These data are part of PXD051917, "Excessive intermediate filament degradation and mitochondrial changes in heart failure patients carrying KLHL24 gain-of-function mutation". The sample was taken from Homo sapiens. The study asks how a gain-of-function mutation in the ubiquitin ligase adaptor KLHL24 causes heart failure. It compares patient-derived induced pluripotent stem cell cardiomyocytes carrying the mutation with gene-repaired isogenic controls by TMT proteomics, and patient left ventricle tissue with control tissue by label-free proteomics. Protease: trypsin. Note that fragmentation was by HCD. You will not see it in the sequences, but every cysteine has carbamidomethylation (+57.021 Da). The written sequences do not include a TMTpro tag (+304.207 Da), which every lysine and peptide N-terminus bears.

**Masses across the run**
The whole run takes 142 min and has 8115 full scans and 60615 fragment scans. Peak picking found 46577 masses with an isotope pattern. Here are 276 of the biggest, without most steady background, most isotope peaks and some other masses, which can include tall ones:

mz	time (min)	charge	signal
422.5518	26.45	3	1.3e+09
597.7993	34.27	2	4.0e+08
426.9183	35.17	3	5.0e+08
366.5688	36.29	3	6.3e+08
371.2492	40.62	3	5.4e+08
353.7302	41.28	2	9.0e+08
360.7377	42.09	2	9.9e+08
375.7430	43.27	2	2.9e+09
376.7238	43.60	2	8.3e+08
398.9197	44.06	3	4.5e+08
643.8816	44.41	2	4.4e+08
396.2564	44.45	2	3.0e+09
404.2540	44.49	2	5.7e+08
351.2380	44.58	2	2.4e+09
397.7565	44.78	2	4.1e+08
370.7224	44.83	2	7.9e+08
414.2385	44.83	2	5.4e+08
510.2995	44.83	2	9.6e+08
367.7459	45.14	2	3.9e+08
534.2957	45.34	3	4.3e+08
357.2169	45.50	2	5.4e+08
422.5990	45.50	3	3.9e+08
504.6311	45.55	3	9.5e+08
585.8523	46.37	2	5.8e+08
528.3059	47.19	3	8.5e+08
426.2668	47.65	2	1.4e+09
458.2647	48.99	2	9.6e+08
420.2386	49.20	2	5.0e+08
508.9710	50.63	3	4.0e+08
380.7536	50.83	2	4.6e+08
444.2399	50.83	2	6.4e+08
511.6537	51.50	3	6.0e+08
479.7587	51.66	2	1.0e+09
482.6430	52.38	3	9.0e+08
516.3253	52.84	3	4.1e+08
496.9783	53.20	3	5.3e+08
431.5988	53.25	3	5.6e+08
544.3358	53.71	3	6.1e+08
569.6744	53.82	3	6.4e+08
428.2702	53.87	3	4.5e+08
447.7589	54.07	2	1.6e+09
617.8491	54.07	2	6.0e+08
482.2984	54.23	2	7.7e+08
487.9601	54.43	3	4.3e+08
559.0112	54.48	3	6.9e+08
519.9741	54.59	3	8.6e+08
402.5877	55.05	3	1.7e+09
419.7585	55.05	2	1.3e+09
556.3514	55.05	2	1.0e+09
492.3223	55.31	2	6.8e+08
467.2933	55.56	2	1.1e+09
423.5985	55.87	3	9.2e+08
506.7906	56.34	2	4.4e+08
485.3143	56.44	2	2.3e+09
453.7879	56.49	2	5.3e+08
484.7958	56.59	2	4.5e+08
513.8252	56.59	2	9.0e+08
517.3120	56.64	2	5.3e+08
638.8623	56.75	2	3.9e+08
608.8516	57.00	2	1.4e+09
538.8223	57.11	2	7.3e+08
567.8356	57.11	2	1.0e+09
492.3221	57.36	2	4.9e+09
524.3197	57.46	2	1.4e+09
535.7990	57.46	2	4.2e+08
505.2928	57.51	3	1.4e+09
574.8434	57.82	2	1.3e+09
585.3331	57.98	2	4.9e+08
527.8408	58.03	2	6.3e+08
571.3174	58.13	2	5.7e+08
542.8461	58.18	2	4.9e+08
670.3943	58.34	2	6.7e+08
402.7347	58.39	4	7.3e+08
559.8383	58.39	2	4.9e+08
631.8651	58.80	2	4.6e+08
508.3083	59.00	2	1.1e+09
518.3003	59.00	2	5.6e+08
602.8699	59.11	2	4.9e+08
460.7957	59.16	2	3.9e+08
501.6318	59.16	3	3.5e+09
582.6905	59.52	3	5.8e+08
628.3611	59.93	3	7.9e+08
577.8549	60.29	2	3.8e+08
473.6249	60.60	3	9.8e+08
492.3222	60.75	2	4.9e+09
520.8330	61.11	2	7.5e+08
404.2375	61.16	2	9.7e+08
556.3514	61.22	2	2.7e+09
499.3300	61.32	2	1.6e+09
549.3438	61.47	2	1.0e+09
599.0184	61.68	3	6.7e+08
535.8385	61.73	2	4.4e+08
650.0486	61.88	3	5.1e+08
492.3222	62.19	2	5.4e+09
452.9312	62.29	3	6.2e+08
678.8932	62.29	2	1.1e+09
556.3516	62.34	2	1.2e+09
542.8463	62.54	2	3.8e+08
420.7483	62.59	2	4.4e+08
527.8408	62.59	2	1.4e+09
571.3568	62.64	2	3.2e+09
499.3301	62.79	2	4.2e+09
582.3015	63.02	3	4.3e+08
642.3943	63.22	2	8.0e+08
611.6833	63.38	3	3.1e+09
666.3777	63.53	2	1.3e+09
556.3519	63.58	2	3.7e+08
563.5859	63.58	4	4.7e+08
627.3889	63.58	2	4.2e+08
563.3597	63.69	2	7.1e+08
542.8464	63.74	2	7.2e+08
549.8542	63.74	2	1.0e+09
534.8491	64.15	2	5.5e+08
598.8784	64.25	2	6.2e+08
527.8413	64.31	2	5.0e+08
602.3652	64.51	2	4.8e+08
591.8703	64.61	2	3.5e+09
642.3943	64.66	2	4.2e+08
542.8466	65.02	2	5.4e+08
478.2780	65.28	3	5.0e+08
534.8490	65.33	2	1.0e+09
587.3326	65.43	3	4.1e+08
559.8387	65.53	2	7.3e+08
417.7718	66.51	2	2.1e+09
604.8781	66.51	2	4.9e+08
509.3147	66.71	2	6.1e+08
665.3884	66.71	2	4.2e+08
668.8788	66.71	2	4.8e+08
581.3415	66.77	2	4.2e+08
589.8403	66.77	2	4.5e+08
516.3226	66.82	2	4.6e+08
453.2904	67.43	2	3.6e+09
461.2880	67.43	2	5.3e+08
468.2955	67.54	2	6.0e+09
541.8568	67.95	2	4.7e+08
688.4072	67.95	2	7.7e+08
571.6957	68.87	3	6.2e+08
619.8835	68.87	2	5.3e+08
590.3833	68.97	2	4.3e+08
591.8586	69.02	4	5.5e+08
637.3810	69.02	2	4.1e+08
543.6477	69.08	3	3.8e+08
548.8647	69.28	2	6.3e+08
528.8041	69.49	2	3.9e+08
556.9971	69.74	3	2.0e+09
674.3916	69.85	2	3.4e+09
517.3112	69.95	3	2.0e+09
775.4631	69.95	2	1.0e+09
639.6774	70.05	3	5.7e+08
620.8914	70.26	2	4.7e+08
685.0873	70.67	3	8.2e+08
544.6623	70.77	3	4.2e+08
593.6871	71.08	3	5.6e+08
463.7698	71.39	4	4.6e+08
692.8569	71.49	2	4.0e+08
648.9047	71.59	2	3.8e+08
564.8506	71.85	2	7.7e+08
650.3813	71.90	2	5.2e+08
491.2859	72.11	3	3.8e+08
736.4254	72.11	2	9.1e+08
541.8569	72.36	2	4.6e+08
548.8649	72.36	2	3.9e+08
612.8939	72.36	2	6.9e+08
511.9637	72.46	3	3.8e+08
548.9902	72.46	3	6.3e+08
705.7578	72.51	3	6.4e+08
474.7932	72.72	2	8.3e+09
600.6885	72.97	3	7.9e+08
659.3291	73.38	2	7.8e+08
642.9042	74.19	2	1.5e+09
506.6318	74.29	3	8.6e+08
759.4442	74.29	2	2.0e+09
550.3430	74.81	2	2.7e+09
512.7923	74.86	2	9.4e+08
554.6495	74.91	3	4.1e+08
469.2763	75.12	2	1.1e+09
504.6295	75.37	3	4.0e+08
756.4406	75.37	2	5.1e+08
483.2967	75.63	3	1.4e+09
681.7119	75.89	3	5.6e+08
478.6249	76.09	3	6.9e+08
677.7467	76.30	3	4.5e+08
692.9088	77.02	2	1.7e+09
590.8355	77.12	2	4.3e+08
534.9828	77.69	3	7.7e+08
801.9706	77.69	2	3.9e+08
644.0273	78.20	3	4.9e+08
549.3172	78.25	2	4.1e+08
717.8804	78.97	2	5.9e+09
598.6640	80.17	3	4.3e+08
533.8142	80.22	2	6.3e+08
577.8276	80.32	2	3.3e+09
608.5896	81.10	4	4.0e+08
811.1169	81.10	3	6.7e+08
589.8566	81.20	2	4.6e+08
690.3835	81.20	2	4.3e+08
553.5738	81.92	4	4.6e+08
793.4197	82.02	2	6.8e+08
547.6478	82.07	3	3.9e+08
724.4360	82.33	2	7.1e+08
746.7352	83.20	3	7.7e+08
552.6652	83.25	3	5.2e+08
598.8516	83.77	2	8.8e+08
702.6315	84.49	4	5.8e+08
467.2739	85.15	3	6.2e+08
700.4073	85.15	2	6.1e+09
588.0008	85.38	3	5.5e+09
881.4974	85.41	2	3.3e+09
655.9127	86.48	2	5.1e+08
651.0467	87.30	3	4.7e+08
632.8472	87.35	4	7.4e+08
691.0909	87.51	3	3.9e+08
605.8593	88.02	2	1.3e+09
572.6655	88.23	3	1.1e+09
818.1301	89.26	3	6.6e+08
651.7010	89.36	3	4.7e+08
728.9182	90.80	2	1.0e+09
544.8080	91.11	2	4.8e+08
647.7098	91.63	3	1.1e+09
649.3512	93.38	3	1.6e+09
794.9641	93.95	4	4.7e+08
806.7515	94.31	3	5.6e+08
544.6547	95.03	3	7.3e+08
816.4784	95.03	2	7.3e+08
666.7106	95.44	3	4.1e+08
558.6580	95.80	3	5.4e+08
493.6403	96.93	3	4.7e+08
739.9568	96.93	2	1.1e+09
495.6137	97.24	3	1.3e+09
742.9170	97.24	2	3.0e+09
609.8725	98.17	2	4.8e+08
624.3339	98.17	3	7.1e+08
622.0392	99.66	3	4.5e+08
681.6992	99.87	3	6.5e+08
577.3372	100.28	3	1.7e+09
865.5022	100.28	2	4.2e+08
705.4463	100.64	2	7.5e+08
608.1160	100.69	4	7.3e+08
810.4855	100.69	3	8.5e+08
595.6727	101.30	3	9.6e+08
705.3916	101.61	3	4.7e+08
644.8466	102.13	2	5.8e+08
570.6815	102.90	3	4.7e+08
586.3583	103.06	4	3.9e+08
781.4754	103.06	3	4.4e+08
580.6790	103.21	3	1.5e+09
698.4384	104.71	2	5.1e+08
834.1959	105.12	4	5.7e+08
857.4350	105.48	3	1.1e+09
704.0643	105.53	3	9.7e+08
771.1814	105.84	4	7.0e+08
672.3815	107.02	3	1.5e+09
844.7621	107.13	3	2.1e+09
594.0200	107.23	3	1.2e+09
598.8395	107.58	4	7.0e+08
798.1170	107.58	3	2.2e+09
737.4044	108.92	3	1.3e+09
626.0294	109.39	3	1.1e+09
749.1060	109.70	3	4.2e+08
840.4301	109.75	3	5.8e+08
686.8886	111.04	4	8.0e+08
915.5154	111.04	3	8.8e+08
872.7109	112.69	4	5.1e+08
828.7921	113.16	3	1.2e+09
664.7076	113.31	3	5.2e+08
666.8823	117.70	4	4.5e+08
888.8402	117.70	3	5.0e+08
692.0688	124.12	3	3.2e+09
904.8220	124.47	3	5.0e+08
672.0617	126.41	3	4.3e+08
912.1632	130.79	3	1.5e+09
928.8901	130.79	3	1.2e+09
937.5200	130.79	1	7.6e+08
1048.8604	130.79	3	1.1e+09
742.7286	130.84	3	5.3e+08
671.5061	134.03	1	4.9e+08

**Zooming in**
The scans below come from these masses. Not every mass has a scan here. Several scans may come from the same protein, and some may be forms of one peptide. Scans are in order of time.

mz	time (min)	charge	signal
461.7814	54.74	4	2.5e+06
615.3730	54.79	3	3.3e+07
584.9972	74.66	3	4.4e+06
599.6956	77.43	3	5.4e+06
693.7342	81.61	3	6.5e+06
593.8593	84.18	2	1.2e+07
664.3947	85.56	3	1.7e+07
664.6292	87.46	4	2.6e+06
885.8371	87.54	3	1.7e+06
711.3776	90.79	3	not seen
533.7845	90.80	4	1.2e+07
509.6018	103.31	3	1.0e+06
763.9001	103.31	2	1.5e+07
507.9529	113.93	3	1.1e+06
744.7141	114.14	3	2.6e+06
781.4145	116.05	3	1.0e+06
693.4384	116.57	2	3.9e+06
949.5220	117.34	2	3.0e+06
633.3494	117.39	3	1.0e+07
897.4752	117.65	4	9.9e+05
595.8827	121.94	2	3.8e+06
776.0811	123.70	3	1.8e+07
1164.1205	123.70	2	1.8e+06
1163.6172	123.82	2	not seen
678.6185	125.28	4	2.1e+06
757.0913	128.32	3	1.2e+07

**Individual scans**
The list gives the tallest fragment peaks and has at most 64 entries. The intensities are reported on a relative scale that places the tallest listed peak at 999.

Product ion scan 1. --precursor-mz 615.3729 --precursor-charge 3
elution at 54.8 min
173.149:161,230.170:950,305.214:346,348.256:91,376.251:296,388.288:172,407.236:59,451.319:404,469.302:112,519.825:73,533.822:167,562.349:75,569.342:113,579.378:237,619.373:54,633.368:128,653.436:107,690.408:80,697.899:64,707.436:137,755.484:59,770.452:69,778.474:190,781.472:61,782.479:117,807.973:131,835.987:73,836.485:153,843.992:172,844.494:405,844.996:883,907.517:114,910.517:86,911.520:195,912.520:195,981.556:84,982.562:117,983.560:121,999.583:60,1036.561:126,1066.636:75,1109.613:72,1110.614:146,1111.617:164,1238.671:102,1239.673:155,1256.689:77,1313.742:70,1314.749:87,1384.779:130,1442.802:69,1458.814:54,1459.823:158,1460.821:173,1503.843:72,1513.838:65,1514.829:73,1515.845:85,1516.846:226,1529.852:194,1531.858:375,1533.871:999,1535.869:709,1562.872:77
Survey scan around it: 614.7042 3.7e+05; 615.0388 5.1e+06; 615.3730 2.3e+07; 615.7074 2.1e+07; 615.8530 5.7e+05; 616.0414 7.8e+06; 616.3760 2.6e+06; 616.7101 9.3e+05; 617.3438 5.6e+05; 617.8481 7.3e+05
Sequence: AKEEAQQK
Match confidence: confident, 99%
Source protein: Dystrophin (DMD, P11532)
Fragment matches:
- whole tag, 305.21
- a1, 348.26
- b1, 376.25
- y1, 451.32
- b3++, 469.30
- b4++, 533.82
- y2-NH3, 562.35
- b5++, 569.34
- y2, 579.38
- b6++, 633.37
- y3-NH3, 690.41
- y3, 707.44
- y4, 778.47
- y5, 907.52
- y6, 1036.56
- b4, 1066.64

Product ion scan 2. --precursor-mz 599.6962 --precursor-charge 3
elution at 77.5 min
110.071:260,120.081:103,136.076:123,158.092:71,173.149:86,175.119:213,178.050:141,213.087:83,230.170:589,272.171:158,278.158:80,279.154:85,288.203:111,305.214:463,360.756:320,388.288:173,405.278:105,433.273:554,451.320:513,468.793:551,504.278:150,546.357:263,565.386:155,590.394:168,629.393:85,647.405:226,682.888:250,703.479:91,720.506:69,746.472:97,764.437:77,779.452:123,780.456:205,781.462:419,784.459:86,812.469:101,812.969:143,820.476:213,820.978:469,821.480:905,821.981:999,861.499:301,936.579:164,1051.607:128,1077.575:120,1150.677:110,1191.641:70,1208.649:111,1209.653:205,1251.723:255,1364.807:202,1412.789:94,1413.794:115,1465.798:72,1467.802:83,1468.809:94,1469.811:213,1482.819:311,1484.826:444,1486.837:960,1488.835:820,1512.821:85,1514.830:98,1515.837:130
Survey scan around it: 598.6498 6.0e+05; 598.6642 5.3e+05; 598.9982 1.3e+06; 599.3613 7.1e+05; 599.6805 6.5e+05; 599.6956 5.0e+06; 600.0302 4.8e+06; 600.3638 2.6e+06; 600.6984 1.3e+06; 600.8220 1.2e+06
Sequence: QITVDSEIRK
Match confidence: confident, 99%
Source protein: Dystrophin (DMD, P11532)
Fragment matches:
- whole tag, 305.21
- y3++, 360.76
- a1, 405.28
- b1, 433.27
- y1, 451.32
- y5++, 468.79
- b2, 546.36
- y2-NH3, 590.39
- b3-H2O, 629.39
- b3, 647.41
- y3-NH3, 703.48
- y3, 720.51
- b4, 746.47
- b5, 861.50
- y5, 936.58
- y6, 1051.61
- b7, 1077.58
- y7, 1150.68
- y8, 1251.72
- y9, 1364.81

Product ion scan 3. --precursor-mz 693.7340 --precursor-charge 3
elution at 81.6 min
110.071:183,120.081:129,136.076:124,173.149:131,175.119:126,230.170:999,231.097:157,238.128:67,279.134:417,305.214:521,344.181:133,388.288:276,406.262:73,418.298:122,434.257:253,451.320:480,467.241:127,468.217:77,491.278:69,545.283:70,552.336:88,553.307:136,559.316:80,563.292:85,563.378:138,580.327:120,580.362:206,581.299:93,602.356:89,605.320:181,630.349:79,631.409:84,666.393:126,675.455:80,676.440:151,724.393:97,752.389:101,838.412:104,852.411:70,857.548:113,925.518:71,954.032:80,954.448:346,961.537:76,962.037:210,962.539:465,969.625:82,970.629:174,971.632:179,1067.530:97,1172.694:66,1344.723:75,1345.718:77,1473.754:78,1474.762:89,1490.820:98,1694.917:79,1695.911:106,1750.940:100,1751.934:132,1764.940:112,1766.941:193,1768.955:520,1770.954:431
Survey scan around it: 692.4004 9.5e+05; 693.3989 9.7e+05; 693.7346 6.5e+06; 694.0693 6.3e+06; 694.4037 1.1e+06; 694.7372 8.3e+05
Sequence: EGNFSDLKEK
Match confidence: confident, 99%
Source protein: Dystrophin (DMD, P11532)
Fragment matches:
- imm(F), 120.08
- whole tag, 305.21
- a1, 406.26
- b1, 434.26
- y1, 451.32
- b2, 491.28
- y4++, 563.38
- y2, 580.36
- b3, 605.32
- a4, 724.39
- b4, 752.39
- b6, 954.45
- b7, 1067.53

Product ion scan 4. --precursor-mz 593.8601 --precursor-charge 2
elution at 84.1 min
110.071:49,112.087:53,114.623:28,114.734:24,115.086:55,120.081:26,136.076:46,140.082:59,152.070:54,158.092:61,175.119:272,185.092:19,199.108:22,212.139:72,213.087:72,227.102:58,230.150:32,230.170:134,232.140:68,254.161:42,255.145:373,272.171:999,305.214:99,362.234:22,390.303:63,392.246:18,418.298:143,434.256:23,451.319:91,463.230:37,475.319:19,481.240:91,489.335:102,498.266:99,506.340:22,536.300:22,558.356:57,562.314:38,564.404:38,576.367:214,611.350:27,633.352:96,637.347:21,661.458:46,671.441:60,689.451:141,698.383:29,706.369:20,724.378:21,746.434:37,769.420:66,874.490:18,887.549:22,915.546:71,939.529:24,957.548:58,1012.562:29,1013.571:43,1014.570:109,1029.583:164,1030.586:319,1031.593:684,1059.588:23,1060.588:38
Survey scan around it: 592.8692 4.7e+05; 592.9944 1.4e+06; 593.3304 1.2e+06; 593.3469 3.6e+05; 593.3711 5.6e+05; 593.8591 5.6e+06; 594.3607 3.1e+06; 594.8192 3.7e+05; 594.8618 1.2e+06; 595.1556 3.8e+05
Sequence: LASLPEPR
Match confidence: confident, 99%
Source protein: Dystrophin (DMD, P11532)
Fragment matches:
- imm(R-NH3), 112.09
- y1-NH3, 158.09
- y1, 175.12
- internal PE-CO, 199.11
- internal PE, 227.10
- y2-H2O, 254.16
- y2-NH3, 255.15
- y2, 272.17
- whole tag, 305.21
- a1, 390.30
- b1, 418.30
- y4-NH3, 481.24
- b2, 489.34
- y4, 498.27
- b3-H2O, 558.36
- b3, 576.37
- y5, 611.35
- a4, 661.46
- b4-H2O, 671.44
- b4, 689.45
- y6, 698.38
- y7, 769.42
- a6, 887.55
- b6, 915.55

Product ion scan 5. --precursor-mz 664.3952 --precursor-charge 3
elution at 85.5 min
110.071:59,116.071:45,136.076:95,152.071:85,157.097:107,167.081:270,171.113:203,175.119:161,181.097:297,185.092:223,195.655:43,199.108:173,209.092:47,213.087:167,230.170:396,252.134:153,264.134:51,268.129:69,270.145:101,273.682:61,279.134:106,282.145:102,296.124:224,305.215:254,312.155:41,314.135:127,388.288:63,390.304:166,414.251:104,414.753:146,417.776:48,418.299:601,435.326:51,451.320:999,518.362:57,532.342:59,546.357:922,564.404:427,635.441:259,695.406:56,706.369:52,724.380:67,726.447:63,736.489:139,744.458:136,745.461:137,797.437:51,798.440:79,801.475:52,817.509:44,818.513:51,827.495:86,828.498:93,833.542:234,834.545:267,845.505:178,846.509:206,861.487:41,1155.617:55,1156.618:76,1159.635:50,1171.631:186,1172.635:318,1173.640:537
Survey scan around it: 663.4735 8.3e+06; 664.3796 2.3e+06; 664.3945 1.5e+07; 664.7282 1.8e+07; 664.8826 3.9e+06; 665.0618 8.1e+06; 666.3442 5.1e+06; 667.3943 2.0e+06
Sequence: IQPTTPSEPTAIK
Match confidence: confident, 99%
Source protein: Dystrophin (DMD, P11532)
Fragment matches:
- internal PTA-H2O, 252.13
- internal PTA, 270.15
- internal PSE-H2O, 296.12
- whole tag, 305.22
- internal PSE, 314.14
- a1, 390.30
- b1, 418.30
- y1, 451.32
- a2, 518.36
- b2, 546.36
- y2, 564.40
- y3, 635.44
- b4-H2O, 726.45
- y4, 736.49
- b4, 744.46
- a5, 817.51
- b5-H2O, 827.50
- y5, 833.54
- b5, 845.51

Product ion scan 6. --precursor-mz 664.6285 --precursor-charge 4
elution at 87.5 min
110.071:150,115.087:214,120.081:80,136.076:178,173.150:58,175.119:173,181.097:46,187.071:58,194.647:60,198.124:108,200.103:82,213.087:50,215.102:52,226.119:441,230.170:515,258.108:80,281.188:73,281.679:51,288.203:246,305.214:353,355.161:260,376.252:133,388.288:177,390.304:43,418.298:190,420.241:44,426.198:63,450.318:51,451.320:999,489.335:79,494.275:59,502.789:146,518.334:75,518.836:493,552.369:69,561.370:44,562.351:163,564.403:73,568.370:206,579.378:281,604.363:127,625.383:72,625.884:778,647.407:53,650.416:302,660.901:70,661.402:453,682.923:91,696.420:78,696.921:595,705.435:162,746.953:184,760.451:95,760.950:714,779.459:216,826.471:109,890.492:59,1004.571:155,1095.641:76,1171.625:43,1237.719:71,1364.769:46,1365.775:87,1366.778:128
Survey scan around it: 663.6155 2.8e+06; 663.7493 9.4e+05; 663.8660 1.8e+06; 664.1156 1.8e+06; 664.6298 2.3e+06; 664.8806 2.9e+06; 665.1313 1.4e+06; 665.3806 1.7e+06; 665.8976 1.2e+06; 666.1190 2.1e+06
Sequence: IADKVDAAQMPQEAQK
Match confidence: confident, 99%
Source protein: Dystrophin (DMD, P11532)
Fragment matches:
- internal AD, 187.07
- internal PQ-CO, 198.12
- internal AQ, 200.10
- internal VD, 215.10
- internal PQ, 226.12
- internal QE, 258.11
- y2-NH3++, 281.68
- whole tag, 305.21
- internal PQE, 355.16
- a1, 390.30
- b1, 418.30
- internal PQEA, 426.20
- y1, 451.32
- b2, 489.34
- y6-NH3++, 494.28
- y6++, 502.79
- b4++, 518.84
- y2-H2O, 561.37
- y2-NH3, 562.35
- b5++, 568.37
- y2, 579.38
- b3, 604.36
- b6++, 625.88
- internal DKV, 647.41
- y3, 650.42
- b7++, 661.40
- b8++, 696.92
- b9++, 760.95
- y4, 779.46
- b10++, 826.47
- y5-NH3, 890.49
- y6, 1004.57

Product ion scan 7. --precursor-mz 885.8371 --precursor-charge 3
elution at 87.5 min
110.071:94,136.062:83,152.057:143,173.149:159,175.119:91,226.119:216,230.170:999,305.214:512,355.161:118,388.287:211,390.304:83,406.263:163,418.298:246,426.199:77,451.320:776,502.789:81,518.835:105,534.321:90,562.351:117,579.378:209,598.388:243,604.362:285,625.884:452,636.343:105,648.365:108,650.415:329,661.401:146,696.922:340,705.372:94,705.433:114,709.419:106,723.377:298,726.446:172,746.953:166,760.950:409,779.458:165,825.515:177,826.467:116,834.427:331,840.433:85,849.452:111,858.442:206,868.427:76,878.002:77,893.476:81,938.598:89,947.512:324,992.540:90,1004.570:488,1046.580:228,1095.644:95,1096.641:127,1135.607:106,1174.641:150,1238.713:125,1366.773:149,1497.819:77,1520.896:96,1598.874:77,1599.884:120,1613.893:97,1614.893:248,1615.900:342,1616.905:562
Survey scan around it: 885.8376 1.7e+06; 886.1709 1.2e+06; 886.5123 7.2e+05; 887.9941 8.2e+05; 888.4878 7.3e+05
Same neutral mass as scan 6, at another charge and at about the same time. Shared peaks include scan 6's b9++, b10++, y1, y2, y3, y4, y6 and y6++.
Sequence: IADKVDAAQMPQEAQK
Match confidence: confident, 99%
Source protein: Dystrophin (DMD, P11532)
Fragment matches:
- whole tag, 305.21
- internal PQE, 355.16
- a1, 390.30
- b1, 418.30
- internal PQEA, 426.20
- y1, 451.32
- y6++, 502.79
- b4++, 518.84
- y2-NH3, 562.35
- y2, 579.38
- b3, 604.36
- b6++, 625.88
- y3, 650.42
- b7++, 661.40
- b8++, 696.92
- b9++, 760.95
- y4, 779.46
- b10++, 826.47
- y6, 1004.57
- y7, 1135.61
- b9, 1520.90

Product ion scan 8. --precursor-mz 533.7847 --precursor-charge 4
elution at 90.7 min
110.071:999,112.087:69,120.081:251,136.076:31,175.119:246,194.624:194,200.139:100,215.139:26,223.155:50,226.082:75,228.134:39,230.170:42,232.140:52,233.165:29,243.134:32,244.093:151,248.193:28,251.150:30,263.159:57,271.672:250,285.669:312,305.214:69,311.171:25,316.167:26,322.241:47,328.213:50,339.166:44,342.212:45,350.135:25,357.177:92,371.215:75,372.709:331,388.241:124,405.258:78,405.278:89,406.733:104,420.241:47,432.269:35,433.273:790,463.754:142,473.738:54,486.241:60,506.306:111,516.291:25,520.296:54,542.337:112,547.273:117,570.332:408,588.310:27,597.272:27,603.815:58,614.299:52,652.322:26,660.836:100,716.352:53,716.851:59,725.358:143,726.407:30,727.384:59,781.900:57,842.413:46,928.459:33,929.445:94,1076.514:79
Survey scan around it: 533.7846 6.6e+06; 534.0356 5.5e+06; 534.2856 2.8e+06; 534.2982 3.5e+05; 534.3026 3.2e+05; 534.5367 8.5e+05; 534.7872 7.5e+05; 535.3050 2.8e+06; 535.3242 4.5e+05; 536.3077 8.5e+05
Sequence: QHIENLFSDLQDGRR
Match confidence: confident, 99%
Source protein: Dystrophin (DMD, P11532)
Fragment matches:
- imm(H), 110.07
- imm(R-NH3), 112.09
- imm(F), 120.08
- y1, 175.12
- y3++, 194.62
- internal NL-CO, 200.14
- internal HI-CO, 223.16
- internal EN-H2O, 226.08
- internal NL, 228.13
- y4-H2O++, 243.13
- internal EN, 244.09
- internal HI, 251.15
- b2++, 285.67
- whole tag, 305.21
- y5++, 316.17
- internal IEN-H2O, 339.17
- b3++, 342.21
- internal FSD, 350.14
- internal IEN, 357.18
- y3-NH3, 371.22
- y6++, 372.71
- y3, 388.24
- a1, 405.28
- b4++, 406.73
- b1, 433.27
- b5++, 463.75
- y8++, 473.74
- y4-NH3, 486.24
- b6++, 520.30
- a2, 542.34
- y9++, 547.27
- b2, 570.33
- y10++, 603.82
- y5-NH3, 614.30
- y11-NH3++, 652.32
- y11++, 660.84
- y12-H2O++, 716.35
- y12-NH3++, 716.85
- y12++, 725.36
- y6-H2O, 726.41
- y6-NH3, 727.38
- y13++, 781.90
- y7-NH3, 842.41
- y8-H2O, 928.46
- y8-NH3, 929.45
- y9-NH3, 1076.51

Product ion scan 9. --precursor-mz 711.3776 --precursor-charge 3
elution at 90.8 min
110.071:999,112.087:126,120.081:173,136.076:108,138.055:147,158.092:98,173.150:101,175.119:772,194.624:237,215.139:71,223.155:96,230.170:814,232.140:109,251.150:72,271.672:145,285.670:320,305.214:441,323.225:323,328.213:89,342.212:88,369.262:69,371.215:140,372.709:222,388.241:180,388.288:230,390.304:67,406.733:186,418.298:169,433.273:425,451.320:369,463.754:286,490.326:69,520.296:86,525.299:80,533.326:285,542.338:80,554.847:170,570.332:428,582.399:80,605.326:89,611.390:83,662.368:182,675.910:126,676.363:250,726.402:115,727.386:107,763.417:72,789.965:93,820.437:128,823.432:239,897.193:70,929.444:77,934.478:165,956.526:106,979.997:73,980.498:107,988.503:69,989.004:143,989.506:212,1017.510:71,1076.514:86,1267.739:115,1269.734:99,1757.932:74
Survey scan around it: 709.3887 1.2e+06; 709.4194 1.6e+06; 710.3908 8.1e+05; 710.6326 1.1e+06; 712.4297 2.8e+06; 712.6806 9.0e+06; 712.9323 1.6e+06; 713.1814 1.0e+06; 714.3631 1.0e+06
Same neutral mass as scan 8, at another charge and at about the same time. Shared peaks include scan 8's b3++, b4++, b5++, b6++, y1, y3, y3++ and y6++.
Sequence: QHIENLFSDLQDGRR
Match confidence: confident, 99%
Source protein: Dystrophin (DMD, P11532)
Fragment matches:
- imm(H), 110.07
- imm(R-NH3), 112.09
- imm(F), 120.08
- y1-NH3, 158.09
- y1, 175.12
- y3++, 194.62
- internal HI-CO, 223.16
- internal HI, 251.15
- b2++, 285.67
- whole tag, 305.21
- b3++, 342.21
- y3-NH3, 371.22
- y6++, 372.71
- y3, 388.24
- b4++, 406.73
- b1, 433.27
- b5++, 463.75
- b6++, 520.30
- a2, 542.34
- b2, 570.33
- y6-H2O, 726.40
- y6-NH3, 727.39
- y8-NH3, 929.44
- y9-NH3, 1076.51

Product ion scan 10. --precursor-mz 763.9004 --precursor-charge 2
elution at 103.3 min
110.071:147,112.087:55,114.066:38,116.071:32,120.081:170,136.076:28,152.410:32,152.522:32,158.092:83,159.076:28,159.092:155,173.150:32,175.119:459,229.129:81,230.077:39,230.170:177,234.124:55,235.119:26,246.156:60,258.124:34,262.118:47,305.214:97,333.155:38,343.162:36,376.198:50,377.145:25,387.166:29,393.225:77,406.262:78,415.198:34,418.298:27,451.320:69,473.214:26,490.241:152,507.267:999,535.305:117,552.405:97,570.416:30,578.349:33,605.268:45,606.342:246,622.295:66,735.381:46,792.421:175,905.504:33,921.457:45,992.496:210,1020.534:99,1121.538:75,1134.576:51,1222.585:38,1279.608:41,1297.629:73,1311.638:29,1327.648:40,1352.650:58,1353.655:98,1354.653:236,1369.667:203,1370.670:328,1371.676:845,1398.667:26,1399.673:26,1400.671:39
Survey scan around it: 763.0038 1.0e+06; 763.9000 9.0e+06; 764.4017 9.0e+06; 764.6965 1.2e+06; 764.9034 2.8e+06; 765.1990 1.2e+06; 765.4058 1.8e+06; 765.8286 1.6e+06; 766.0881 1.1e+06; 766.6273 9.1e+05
Sequence: TEAWLDNFAR
Match confidence: confident, 99%
Source protein: Dystrophin (DMD, P11532)
Fragment matches:
- imm(R-NH3), 112.09
- imm(F), 120.08
- y1-NH3, 158.09
- imm(W), 159.09
- y1, 175.12
- y2-NH3, 229.13
- internal DN, 230.08
- internal NF-CO, 234.12
- y2, 246.16
- internal AW, 258.12
- internal NF, 262.12
- whole tag, 305.21
- internal NFA, 333.16
- internal LDN, 343.16
- y3-NH3, 376.20
- internal DNF, 377.15
- internal EAW, 387.17
- y3, 393.23
- b1, 406.26
- internal WLD, 415.20
- y4-NH3, 490.24
- y4, 507.27
- b2, 535.31
- a3, 578.35
- y5-NH3, 605.27
- b3, 606.34
- y5, 622.30
- y6, 735.38
- b4, 792.42
- b5, 905.50
- y7, 921.46
- y8, 992.50
- b6, 1020.53
- y9, 1121.54
- b7, 1134.58

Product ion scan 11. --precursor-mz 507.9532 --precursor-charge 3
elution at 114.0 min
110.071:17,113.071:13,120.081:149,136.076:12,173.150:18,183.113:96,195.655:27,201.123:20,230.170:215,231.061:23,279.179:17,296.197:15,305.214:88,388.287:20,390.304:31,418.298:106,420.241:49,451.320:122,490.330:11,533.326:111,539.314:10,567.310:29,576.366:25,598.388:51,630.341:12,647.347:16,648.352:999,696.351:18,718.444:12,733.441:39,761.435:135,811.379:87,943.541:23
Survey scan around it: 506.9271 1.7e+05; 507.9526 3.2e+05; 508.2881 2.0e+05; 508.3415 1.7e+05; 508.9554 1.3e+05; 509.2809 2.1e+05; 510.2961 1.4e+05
Sequence: DFEDLFK
Match confidence: probable, 90%
Source protein: Dystrophin (DMD, P11532)
Fragment matches:
- imm(F), 120.08
- whole tag, 305.21
- b1, 420.24
- y1, 451.32
- a2, 539.31
- b2, 567.31
- y2, 598.39
- b3, 696.35
- b4, 811.38

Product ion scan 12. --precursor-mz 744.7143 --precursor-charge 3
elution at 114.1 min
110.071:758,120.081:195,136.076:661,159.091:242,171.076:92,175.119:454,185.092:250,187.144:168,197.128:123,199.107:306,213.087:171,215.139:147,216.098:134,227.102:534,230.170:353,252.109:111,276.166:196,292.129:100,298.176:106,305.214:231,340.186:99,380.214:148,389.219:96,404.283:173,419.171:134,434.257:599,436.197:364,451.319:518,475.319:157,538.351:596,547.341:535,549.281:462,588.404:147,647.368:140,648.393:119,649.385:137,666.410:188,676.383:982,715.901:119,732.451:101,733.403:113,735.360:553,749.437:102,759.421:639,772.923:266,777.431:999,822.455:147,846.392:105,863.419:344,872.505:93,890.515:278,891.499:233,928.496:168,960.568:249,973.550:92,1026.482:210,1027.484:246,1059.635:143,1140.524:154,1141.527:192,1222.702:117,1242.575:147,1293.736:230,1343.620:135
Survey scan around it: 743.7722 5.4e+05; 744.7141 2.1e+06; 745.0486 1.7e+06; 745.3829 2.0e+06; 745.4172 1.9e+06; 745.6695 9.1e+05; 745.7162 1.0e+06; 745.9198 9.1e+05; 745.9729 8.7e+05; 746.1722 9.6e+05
Sequence: ELETLTTNYQWLCTR
Match confidence: confident, 99%
Source protein: Dystrophin (DMD, P11532)
Fragment matches:
- imm(Y), 136.08
- imm(W), 159.09
- y1, 175.12
- internal TL-CO, 187.14
- internal TL-H2O, 197.13
- internal TL, 215.14
- internal TN, 216.10
- y2, 276.17
- internal YQ, 292.13
- whole tag, 305.21
- y3-NH3, 419.17
- b1, 434.26
- y3, 436.20
- b2, 547.34
- y4, 549.28
- a3, 648.39
- b3, 676.38
- y5, 735.36
- a4, 749.44
- b4-H2O, 759.42
- b4, 777.43
- y6-NH3, 846.39
- y6, 863.42
- b5-H2O, 872.51
- b5, 890.52
- b6-H2O, 973.55
- y7, 1026.48
- y7 isotope, 1027.48
- y8, 1140.52
- y8 isotope, 1141.53

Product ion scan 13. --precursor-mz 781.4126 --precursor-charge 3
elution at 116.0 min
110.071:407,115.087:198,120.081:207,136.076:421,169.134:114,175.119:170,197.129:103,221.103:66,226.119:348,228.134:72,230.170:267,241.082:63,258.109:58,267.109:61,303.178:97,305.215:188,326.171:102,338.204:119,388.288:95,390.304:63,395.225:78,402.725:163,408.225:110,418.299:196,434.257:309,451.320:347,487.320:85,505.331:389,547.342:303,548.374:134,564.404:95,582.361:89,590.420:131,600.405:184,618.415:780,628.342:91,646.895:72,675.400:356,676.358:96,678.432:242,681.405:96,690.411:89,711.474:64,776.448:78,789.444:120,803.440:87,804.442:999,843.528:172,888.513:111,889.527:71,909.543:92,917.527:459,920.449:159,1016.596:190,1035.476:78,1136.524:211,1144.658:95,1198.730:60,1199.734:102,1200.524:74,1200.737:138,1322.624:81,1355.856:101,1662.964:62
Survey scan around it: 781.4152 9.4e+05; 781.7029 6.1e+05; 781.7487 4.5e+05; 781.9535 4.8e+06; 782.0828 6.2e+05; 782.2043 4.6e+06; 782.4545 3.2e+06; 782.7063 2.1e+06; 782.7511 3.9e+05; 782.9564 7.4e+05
Sequence: LSIPQLSVTDYEIM[Oxidation]EQR
Match confidence: probable, 90%
Source protein: Dystrophin (DMD, P11532)
Fragment matches:
- imm(Y), 136.08
- y1, 175.12
- y2, 303.18
- whole tag, 305.22
- a1, 390.30
- b1, 418.30
- b2-H2O, 487.32
- b2, 505.33
- a3, 590.42
- b3-H2O, 600.41
- b3, 618.42
- y5-CH4SO, 628.34
- b5, 843.53
- y7-CH4SO, 920.45
- y8-CH4SO, 1035.48
- y9-CH4SO, 1136.52
- y9, 1200.52
- y11-CH4SO, 1322.62
Looks chimeric with: ELQELVQYPVEHPDKFLK [z=4] - y1 451.32, b2 547.34, y2 564.40, b3 675.40, y3 711.47, b4 804.44, b5 917.53, b6 1016.60, b7 1144.66, y6 1355.86

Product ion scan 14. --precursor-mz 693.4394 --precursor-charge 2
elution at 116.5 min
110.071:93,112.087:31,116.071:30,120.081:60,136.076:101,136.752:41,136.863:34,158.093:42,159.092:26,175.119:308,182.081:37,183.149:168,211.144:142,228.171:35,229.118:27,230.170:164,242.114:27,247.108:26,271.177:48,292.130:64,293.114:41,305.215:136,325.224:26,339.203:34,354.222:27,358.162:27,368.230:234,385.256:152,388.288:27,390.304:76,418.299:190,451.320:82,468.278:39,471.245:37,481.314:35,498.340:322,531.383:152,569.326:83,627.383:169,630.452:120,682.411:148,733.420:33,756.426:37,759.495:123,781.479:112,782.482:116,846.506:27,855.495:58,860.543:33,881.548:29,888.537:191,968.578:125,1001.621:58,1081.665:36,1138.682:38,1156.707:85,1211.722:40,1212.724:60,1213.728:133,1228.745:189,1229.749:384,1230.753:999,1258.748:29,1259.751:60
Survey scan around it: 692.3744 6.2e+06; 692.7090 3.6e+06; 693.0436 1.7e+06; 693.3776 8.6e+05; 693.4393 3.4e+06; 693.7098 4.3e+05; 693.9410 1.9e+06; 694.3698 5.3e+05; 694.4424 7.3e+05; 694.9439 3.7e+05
Sequence: LLVEELPLR
Match confidence: confident, 99%
Source protein: Dystrophin (DMD, P11532)
Fragment matches:
- imm(R-NH3), 112.09
- y1-NH3, 158.09
- y1, 175.12
- y2-NH3, 271.18
- whole tag, 305.22
- internal VEE, 358.16
- y3-NH3, 368.23
- y3, 385.26
- a1, 390.30
- b1, 418.30
- internal LVEE, 471.25
- y4-NH3, 481.31
- y4, 498.34
- b2, 531.38
- y5, 627.38
- b3, 630.45
- y6, 756.43
- b4, 759.50
- y7, 855.50
- a5, 860.54
- b5, 888.54
- y8, 968.58
- b6, 1001.62

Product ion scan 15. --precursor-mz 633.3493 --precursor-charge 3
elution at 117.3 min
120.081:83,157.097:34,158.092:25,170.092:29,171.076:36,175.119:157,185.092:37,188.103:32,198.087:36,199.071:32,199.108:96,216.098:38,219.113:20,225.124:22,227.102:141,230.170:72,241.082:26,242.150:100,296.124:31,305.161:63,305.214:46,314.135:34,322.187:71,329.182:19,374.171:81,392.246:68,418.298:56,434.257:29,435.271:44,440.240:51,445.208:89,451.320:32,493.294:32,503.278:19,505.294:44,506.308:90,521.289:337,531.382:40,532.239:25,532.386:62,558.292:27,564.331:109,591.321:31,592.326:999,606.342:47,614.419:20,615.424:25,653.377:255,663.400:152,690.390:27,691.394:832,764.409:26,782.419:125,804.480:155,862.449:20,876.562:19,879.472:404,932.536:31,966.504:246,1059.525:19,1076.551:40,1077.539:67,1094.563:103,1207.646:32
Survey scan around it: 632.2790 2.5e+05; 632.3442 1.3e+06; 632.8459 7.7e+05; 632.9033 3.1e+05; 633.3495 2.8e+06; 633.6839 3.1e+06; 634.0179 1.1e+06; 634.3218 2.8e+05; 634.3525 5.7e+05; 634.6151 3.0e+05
Sequence: SEAVLQSPEFAIFR
Match confidence: confident, 99%
Source protein: Dystrophin (DMD, P11532)
Fragment matches:
- imm(F), 120.08
- internal SP-CO, 157.10
- y1-NH3, 158.09
- y1, 175.12
- internal SP, 185.09
- internal QS-CO, 188.10
- internal QS-H2O, 198.09
- internal PE-CO, 199.11
- internal QS, 216.10
- internal FA, 219.11
- internal PE, 227.10
- internal LQ, 242.15
- internal SPE-H2O, 296.12
- y2-NH3, 305.16
- whole tag, 305.21
- internal SPE, 314.14
- y2, 322.19
- internal LQS, 329.18
- internal PEF, 374.17
- b1, 392.25
- y3, 435.27
- y7++, 440.24
- internal PEFA, 445.21
- a2, 493.29
- b2-H2O, 503.28
- y4, 506.31
- b2, 521.29
- internal PEFAI, 558.29
- a3, 564.33
- b3, 592.33
- y5, 653.38
- a4, 663.40
- b4, 691.39
- y6-H2O, 764.41
- y6, 782.42
- b5, 804.48
- y7-NH3, 862.45
- y7, 879.47
- b6, 932.54
- y8, 966.50
- y9-H2O, 1076.55
- y9-NH3, 1077.54
- y9, 1094.56
- y10, 1207.65

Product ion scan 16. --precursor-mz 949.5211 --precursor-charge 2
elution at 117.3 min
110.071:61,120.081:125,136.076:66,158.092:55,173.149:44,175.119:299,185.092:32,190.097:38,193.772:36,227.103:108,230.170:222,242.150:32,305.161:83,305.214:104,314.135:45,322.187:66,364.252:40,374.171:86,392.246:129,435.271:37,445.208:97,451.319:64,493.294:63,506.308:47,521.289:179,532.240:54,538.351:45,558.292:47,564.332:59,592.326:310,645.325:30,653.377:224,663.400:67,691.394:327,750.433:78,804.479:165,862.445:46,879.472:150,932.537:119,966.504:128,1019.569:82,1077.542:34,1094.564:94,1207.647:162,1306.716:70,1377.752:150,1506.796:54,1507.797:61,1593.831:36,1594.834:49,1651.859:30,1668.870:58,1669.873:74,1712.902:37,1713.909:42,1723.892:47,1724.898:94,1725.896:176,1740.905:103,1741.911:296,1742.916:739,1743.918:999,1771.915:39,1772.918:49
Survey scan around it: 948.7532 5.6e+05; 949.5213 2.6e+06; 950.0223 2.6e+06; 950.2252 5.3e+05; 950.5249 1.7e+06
Same neutral mass as scan 15, in a different charge state and at about the same time. Recurring here: that scan's y2, y3, y4, y5, y7, y8, y9 and y10.
Sequence: SEAVLQSPEFAIFR
Match confidence: confident, 99%
Source protein: Dystrophin (DMD, P11532)
Fragment matches:
- imm(F), 120.08
- y1-NH3, 158.09
- y1, 175.12
- internal SP, 185.09
- internal PE, 227.10
- internal LQ, 242.15
- y2-NH3, 305.16
- whole tag, 305.21
- internal SPE, 314.14
- y2, 322.19
- a1, 364.25
- internal PEF, 374.17
- b1, 392.25
- y3, 435.27
- internal PEFA, 445.21
- a2, 493.29
- y4, 506.31
- b2, 521.29
- internal PEFAI, 558.29
- a3, 564.33
- b3, 592.33
- y5, 653.38
- a4, 663.40
- b4, 691.39
- b5, 804.48
- y7-NH3, 862.45
- y7, 879.47
- b6, 932.54
- y8, 966.50
- b7, 1019.57
- y9-NH3, 1077.54
- y9, 1094.56
- y10, 1207.65
- y11, 1306.72
- y12, 1377.75
- y13, 1506.80
- y13 isotope, 1507.80

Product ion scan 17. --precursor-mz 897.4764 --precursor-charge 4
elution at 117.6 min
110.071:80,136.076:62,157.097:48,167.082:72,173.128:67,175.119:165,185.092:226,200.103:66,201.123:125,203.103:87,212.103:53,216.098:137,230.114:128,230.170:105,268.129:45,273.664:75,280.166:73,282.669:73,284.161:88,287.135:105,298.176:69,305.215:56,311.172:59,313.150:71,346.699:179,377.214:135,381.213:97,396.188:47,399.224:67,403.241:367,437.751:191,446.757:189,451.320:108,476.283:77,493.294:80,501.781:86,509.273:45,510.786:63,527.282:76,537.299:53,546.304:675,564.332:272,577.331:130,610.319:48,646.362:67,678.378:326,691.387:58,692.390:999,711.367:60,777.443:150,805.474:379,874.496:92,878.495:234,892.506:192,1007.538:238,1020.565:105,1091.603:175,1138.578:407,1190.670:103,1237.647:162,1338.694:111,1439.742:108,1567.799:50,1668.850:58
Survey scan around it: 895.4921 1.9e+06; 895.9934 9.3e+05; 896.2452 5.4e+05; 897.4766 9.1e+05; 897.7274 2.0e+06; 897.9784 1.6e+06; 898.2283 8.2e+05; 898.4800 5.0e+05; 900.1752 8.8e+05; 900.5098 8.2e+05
Sequence: STAQISQAVTTTQPSLTQTTVMETVTTVTTR
Match confidence: confident, 99%
Source protein: Dystrophin (DMD, P11532)
Fragment matches:
- internal PS-CO, 157.10
- internal PS-H2O, 167.08
- internal IS-CO, 173.13
- y1, 175.12
- internal PS, 185.09
- internal AQ, 200.10
- internal IS, 201.12
- internal TT, 203.10
- internal TQ-H2O, 212.10
- internal SQ, 216.10
- internal TQ, 230.11
- y5-H2O++, 280.17
- internal SQA, 287.14
- internal PSL, 298.18
- whole tag, 305.22
- internal QPS, 313.15
- y3, 377.21
- internal PSLT, 399.22
- y4, 476.28
- b2, 493.29
- internal PSLTQ, 527.28
- b3, 564.33
- y5, 577.33
- y11-H2O++, 610.32
- y6, 678.38
- b4, 692.39
- y13-H2O++, 711.37
- y7, 777.44
- b5, 805.47
- b6-H2O, 874.50
- y8, 878.50
- b6, 892.51
- y9, 1007.54
- b7, 1020.57
- b8, 1091.60
- y10, 1138.58
- b9, 1190.67
- y11, 1237.65
- y12, 1338.69
- y13, 1439.74
- y14, 1567.80
- y15, 1668.85

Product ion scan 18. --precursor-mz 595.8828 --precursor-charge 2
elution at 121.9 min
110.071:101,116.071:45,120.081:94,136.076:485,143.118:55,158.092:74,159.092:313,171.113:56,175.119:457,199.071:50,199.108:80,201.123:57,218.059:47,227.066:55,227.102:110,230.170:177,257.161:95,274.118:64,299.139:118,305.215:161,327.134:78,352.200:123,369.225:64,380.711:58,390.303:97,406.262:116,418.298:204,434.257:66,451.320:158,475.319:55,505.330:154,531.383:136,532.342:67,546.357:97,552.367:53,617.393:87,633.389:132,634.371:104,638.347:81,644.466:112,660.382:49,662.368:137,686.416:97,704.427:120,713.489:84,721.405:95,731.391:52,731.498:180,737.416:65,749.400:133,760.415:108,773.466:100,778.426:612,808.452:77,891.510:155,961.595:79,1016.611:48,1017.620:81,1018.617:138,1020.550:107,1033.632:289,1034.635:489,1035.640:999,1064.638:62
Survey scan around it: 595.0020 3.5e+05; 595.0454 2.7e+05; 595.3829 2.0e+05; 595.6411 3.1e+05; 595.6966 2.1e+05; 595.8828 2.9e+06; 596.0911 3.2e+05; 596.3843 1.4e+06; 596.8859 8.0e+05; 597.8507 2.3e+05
Sequence: ILLSWVR
Match confidence: probable, 95%
Source protein: Dystrophin (DMD, P11532) (or a close relative)
Fragment matches:
- y1-NH3, 158.09
- imm(W), 159.09
- y1, 175.12
- y2-NH3, 257.16
- whole tag, 305.22
- a1, 390.30
- b1, 418.30
- b2, 531.38
- b3, 644.47
- y5, 660.38
- b4-H2O, 713.49
- b4, 731.50
- y6, 773.47

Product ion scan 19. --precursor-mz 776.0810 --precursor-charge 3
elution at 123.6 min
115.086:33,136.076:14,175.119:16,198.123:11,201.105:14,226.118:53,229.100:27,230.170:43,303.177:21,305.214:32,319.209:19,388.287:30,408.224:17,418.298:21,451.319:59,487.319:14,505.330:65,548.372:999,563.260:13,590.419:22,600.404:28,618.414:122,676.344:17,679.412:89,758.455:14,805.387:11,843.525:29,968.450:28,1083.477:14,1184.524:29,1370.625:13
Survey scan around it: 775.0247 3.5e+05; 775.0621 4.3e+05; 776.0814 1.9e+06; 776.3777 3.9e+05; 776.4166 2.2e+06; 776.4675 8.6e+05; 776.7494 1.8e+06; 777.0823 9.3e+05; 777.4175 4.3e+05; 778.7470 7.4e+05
Relative to scan 13, this peptide measures about 15.99 Da lighter. The peaks in common include that scan's b1, b2, b3, b5, y1 and y2. Shifted by that mass: scan 13's y9 to 1184.52.
Sequence: LSIPQLSVTDYEIMEQR
Match confidence: confident, 99%
Source protein: Dystrophin (DMD, P11532)
Fragment matches:
- imm(Y), 136.08
- y1, 175.12
- y2, 303.18
- whole tag, 305.21
- b1, 418.30
- b2-H2O, 487.32
- b2, 505.33
- y4, 563.26
- a3, 590.42
- b3-H2O, 600.40
- b3, 618.41
- y5, 676.34
- y6, 805.39
- b5, 843.53
- y7, 968.45
- y8, 1083.48
- y9, 1184.52
- y11, 1370.63

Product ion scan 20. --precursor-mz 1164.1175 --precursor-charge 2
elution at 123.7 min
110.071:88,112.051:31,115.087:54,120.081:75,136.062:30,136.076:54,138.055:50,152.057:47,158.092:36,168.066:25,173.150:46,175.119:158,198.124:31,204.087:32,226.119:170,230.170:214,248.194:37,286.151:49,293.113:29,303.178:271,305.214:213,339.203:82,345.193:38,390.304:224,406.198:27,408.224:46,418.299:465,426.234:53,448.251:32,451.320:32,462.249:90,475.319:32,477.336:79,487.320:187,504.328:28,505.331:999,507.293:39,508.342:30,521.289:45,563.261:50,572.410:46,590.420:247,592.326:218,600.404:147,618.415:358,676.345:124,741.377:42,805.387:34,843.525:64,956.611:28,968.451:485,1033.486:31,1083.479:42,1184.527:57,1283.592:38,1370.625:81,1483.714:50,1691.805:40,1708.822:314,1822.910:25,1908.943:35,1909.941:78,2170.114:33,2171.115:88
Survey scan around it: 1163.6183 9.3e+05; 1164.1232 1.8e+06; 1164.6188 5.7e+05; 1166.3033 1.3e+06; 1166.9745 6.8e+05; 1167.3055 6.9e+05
Sequence: LSIPQLSVTDYEIMEQR isolated at M+1
Match confidence: confident, 99%
Source protein: Dystrophin (DMD, P11532)
Fragment matches:
- imm(Y), 136.08
- y1-NH3, 158.09
- y1, 175.12
- internal PQ-CO, 198.12
- internal PQ, 226.12
- y2-NH3, 286.15
- internal YE, 293.11
- y2, 303.18
- whole tag, 305.21
- internal IPQ, 339.20
- a1, 390.30
- internal YEI, 406.20
- b1, 418.30
- internal SIPQ, 426.23
- a2, 477.34
- b2-H2O, 487.32
- b2, 505.33
- y4, 563.26
- a3, 590.42
- b3-H2O, 600.40
- b3, 618.42
- y5, 676.35
- y6, 805.39
- b5, 843.53
- b6, 956.61
- y7, 968.45
- y8, 1083.48
- y9, 1184.53
- y10, 1283.59
- y11, 1370.63
- y12, 1483.71
- y14-NH3, 1691.81
- y14, 1708.82
- y16, 1908.94
- y16 isotope, 1909.94

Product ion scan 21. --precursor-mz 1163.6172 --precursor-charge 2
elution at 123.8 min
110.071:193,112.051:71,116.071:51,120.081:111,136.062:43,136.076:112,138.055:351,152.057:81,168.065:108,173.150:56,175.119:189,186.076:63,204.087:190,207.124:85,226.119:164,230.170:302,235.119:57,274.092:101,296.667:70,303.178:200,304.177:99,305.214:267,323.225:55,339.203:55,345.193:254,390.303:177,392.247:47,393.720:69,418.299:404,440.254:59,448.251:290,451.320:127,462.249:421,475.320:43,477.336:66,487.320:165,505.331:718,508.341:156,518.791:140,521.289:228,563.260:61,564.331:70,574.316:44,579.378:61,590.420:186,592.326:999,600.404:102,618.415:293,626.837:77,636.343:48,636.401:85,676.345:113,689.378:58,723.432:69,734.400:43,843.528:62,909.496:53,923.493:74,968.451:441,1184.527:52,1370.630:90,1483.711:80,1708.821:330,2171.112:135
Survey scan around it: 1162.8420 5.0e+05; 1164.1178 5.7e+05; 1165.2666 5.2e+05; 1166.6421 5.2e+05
The same neutral mass as scan 19, in a different charge state and at about the same time. The peaks in common include that scan's b5, y1, y2, y4, y5, y7, y9 and y11.
Sequence: LSIPQLSVTDYEIMEQR
Match confidence: confident, 99%
Source protein: Dystrophin (DMD, P11532)
Fragment matches:
- imm(Y), 136.08
- y1, 175.12
- y2, 303.18
- whole tag, 305.21
- internal IPQ, 339.20
- a1, 390.30
- b1, 418.30
- a2, 477.34
- b2-H2O, 487.32
- b2, 505.33
- y4, 563.26
- a3, 590.42
- b3-H2O, 600.40
- b3, 618.42
- y5, 676.35
- b5, 843.53
- y7, 968.45
- y9, 1184.53
- y11, 1370.63
- y12, 1483.71
- y14, 1708.82

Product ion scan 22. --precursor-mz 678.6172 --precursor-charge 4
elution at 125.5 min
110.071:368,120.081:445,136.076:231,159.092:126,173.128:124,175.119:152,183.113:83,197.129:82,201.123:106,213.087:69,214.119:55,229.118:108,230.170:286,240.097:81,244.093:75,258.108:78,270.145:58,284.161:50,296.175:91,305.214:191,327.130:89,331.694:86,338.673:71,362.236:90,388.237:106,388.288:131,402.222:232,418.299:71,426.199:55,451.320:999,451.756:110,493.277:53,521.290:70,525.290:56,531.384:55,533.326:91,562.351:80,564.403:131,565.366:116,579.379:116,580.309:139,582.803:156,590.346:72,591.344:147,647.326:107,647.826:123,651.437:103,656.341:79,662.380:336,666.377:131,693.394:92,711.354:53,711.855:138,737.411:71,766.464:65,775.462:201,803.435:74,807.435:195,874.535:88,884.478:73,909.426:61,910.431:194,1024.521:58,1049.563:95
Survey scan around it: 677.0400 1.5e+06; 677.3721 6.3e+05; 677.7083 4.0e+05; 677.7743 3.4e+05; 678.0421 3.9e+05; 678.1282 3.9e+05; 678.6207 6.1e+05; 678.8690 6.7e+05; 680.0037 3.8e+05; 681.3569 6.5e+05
Sequence: SAQALVEQMVNEGVNADSIK
Match confidence: probable, 90%
Source protein: Dystrophin (DMD, P11532)
Fragment matches:
- whole tag, 305.21
- y1, 451.32
- y2, 564.40
- b3, 591.34
- y3, 651.44
- b4, 662.38
- y4, 766.46
- b5, 775.46
- b6, 874.54

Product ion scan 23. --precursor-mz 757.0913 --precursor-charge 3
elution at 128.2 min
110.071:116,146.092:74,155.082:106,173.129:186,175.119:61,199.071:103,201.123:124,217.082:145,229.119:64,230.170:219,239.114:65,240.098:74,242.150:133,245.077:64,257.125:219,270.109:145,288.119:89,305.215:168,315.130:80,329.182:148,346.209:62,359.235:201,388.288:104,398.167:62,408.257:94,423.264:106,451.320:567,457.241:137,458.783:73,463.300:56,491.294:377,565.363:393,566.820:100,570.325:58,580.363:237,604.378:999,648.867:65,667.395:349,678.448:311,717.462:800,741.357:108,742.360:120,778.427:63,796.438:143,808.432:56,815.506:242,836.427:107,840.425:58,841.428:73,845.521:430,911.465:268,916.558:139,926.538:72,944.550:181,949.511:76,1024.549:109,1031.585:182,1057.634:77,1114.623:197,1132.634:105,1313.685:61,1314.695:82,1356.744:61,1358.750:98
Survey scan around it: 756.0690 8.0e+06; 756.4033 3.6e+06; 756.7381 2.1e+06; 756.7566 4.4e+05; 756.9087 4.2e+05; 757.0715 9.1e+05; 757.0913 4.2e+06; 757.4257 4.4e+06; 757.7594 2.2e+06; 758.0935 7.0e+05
Sequence: WIIQADTLLDESEK
Match confidence: confident, 99%
Source protein: Dystrophin (DMD, P11532)
Fragment matches:
- internal DT-H2O, 199.07
- internal LD-CO, 201.12
- internal DT, 217.08
- internal LD, 229.12
- internal IQ, 242.15
- internal DE, 245.08
- internal ADT-H2O, 270.11
- internal ADT, 288.12
- whole tag, 305.22
- internal QAD, 315.13
- y1, 451.32
- a1, 463.30
- b1, 491.29
- y2, 580.36
- b2, 604.38
- y3, 667.40
- b3, 717.46
- y4-H2O, 778.43
- y4, 796.44
- b4, 845.52
- y5, 911.47
- b5, 916.56
- y6, 1024.55
- b6, 1031.59
- b7-H2O, 1114.62
- b7, 1132.63

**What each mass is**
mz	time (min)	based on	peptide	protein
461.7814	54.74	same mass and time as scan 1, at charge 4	AKEEAQQK	DMD
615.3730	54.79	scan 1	AKEEAQQK	DMD
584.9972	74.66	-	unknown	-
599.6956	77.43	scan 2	QITVDSEIRK	DMD
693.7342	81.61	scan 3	EGNFSDLKEK	DMD
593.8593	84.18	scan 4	LASLPEPR	DMD
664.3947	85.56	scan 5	IQPTTPSEPTAIK	DMD
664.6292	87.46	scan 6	IADKVDAAQMPQEAQK	DMD
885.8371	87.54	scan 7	IADKVDAAQMPQEAQK	DMD
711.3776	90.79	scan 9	QHIENLFSDLQDGRR	DMD
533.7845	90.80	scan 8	QHIENLFSDLQDGRR	DMD
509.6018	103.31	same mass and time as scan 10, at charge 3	TEAWLDNFAR	DMD
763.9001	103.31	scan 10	TEAWLDNFAR	DMD
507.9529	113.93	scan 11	DFEDLFK	DMD
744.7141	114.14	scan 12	ELETLTTNYQWLCTR	DMD
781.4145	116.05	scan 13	LSIPQLSVTDYEIM[Oxidation]EQR	DMD
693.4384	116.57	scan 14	LLVEELPLR	DMD
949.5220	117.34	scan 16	SEAVLQSPEFAIFR	DMD
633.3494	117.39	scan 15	SEAVLQSPEFAIFR	DMD
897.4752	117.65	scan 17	STAQISQAVTTTQPSLTQTTVMETVTTVTTR	DMD
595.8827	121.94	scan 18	ILLSWVR	DMD (or a close relative)
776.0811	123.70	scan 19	LSIPQLSVTDYEIMEQR	DMD
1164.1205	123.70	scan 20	LSIPQLSVTDYEIMEQR isolated at M+1	DMD
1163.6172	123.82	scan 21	LSIPQLSVTDYEIMEQR	DMD
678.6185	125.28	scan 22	SAQALVEQMVNEGVNADSIK	DMD
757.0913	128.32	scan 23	WIIQADTLLDESEK	DMD

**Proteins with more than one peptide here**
- Scans 1, 2, 3, 4, 5, 6, 7, 8, 9, 10, 11, 12, 13, 14, 15, 16, 17, 18, 19, 20, 21, 22 and 23: 17 peptides of Dystrophin (DMD, P11532). These scans cover residues 35-49, 139-145, 640-649, 661-691, 713-722, 738-751, 753-762, 783-802, 855-867, 962-978, 1203-1210, 1239-1253, 1397-1412, 1694-1707, 1900-1907, 2027-2033 and 2255-2263 of its 3685 residues. 1 of the peptides could also come from a close relative.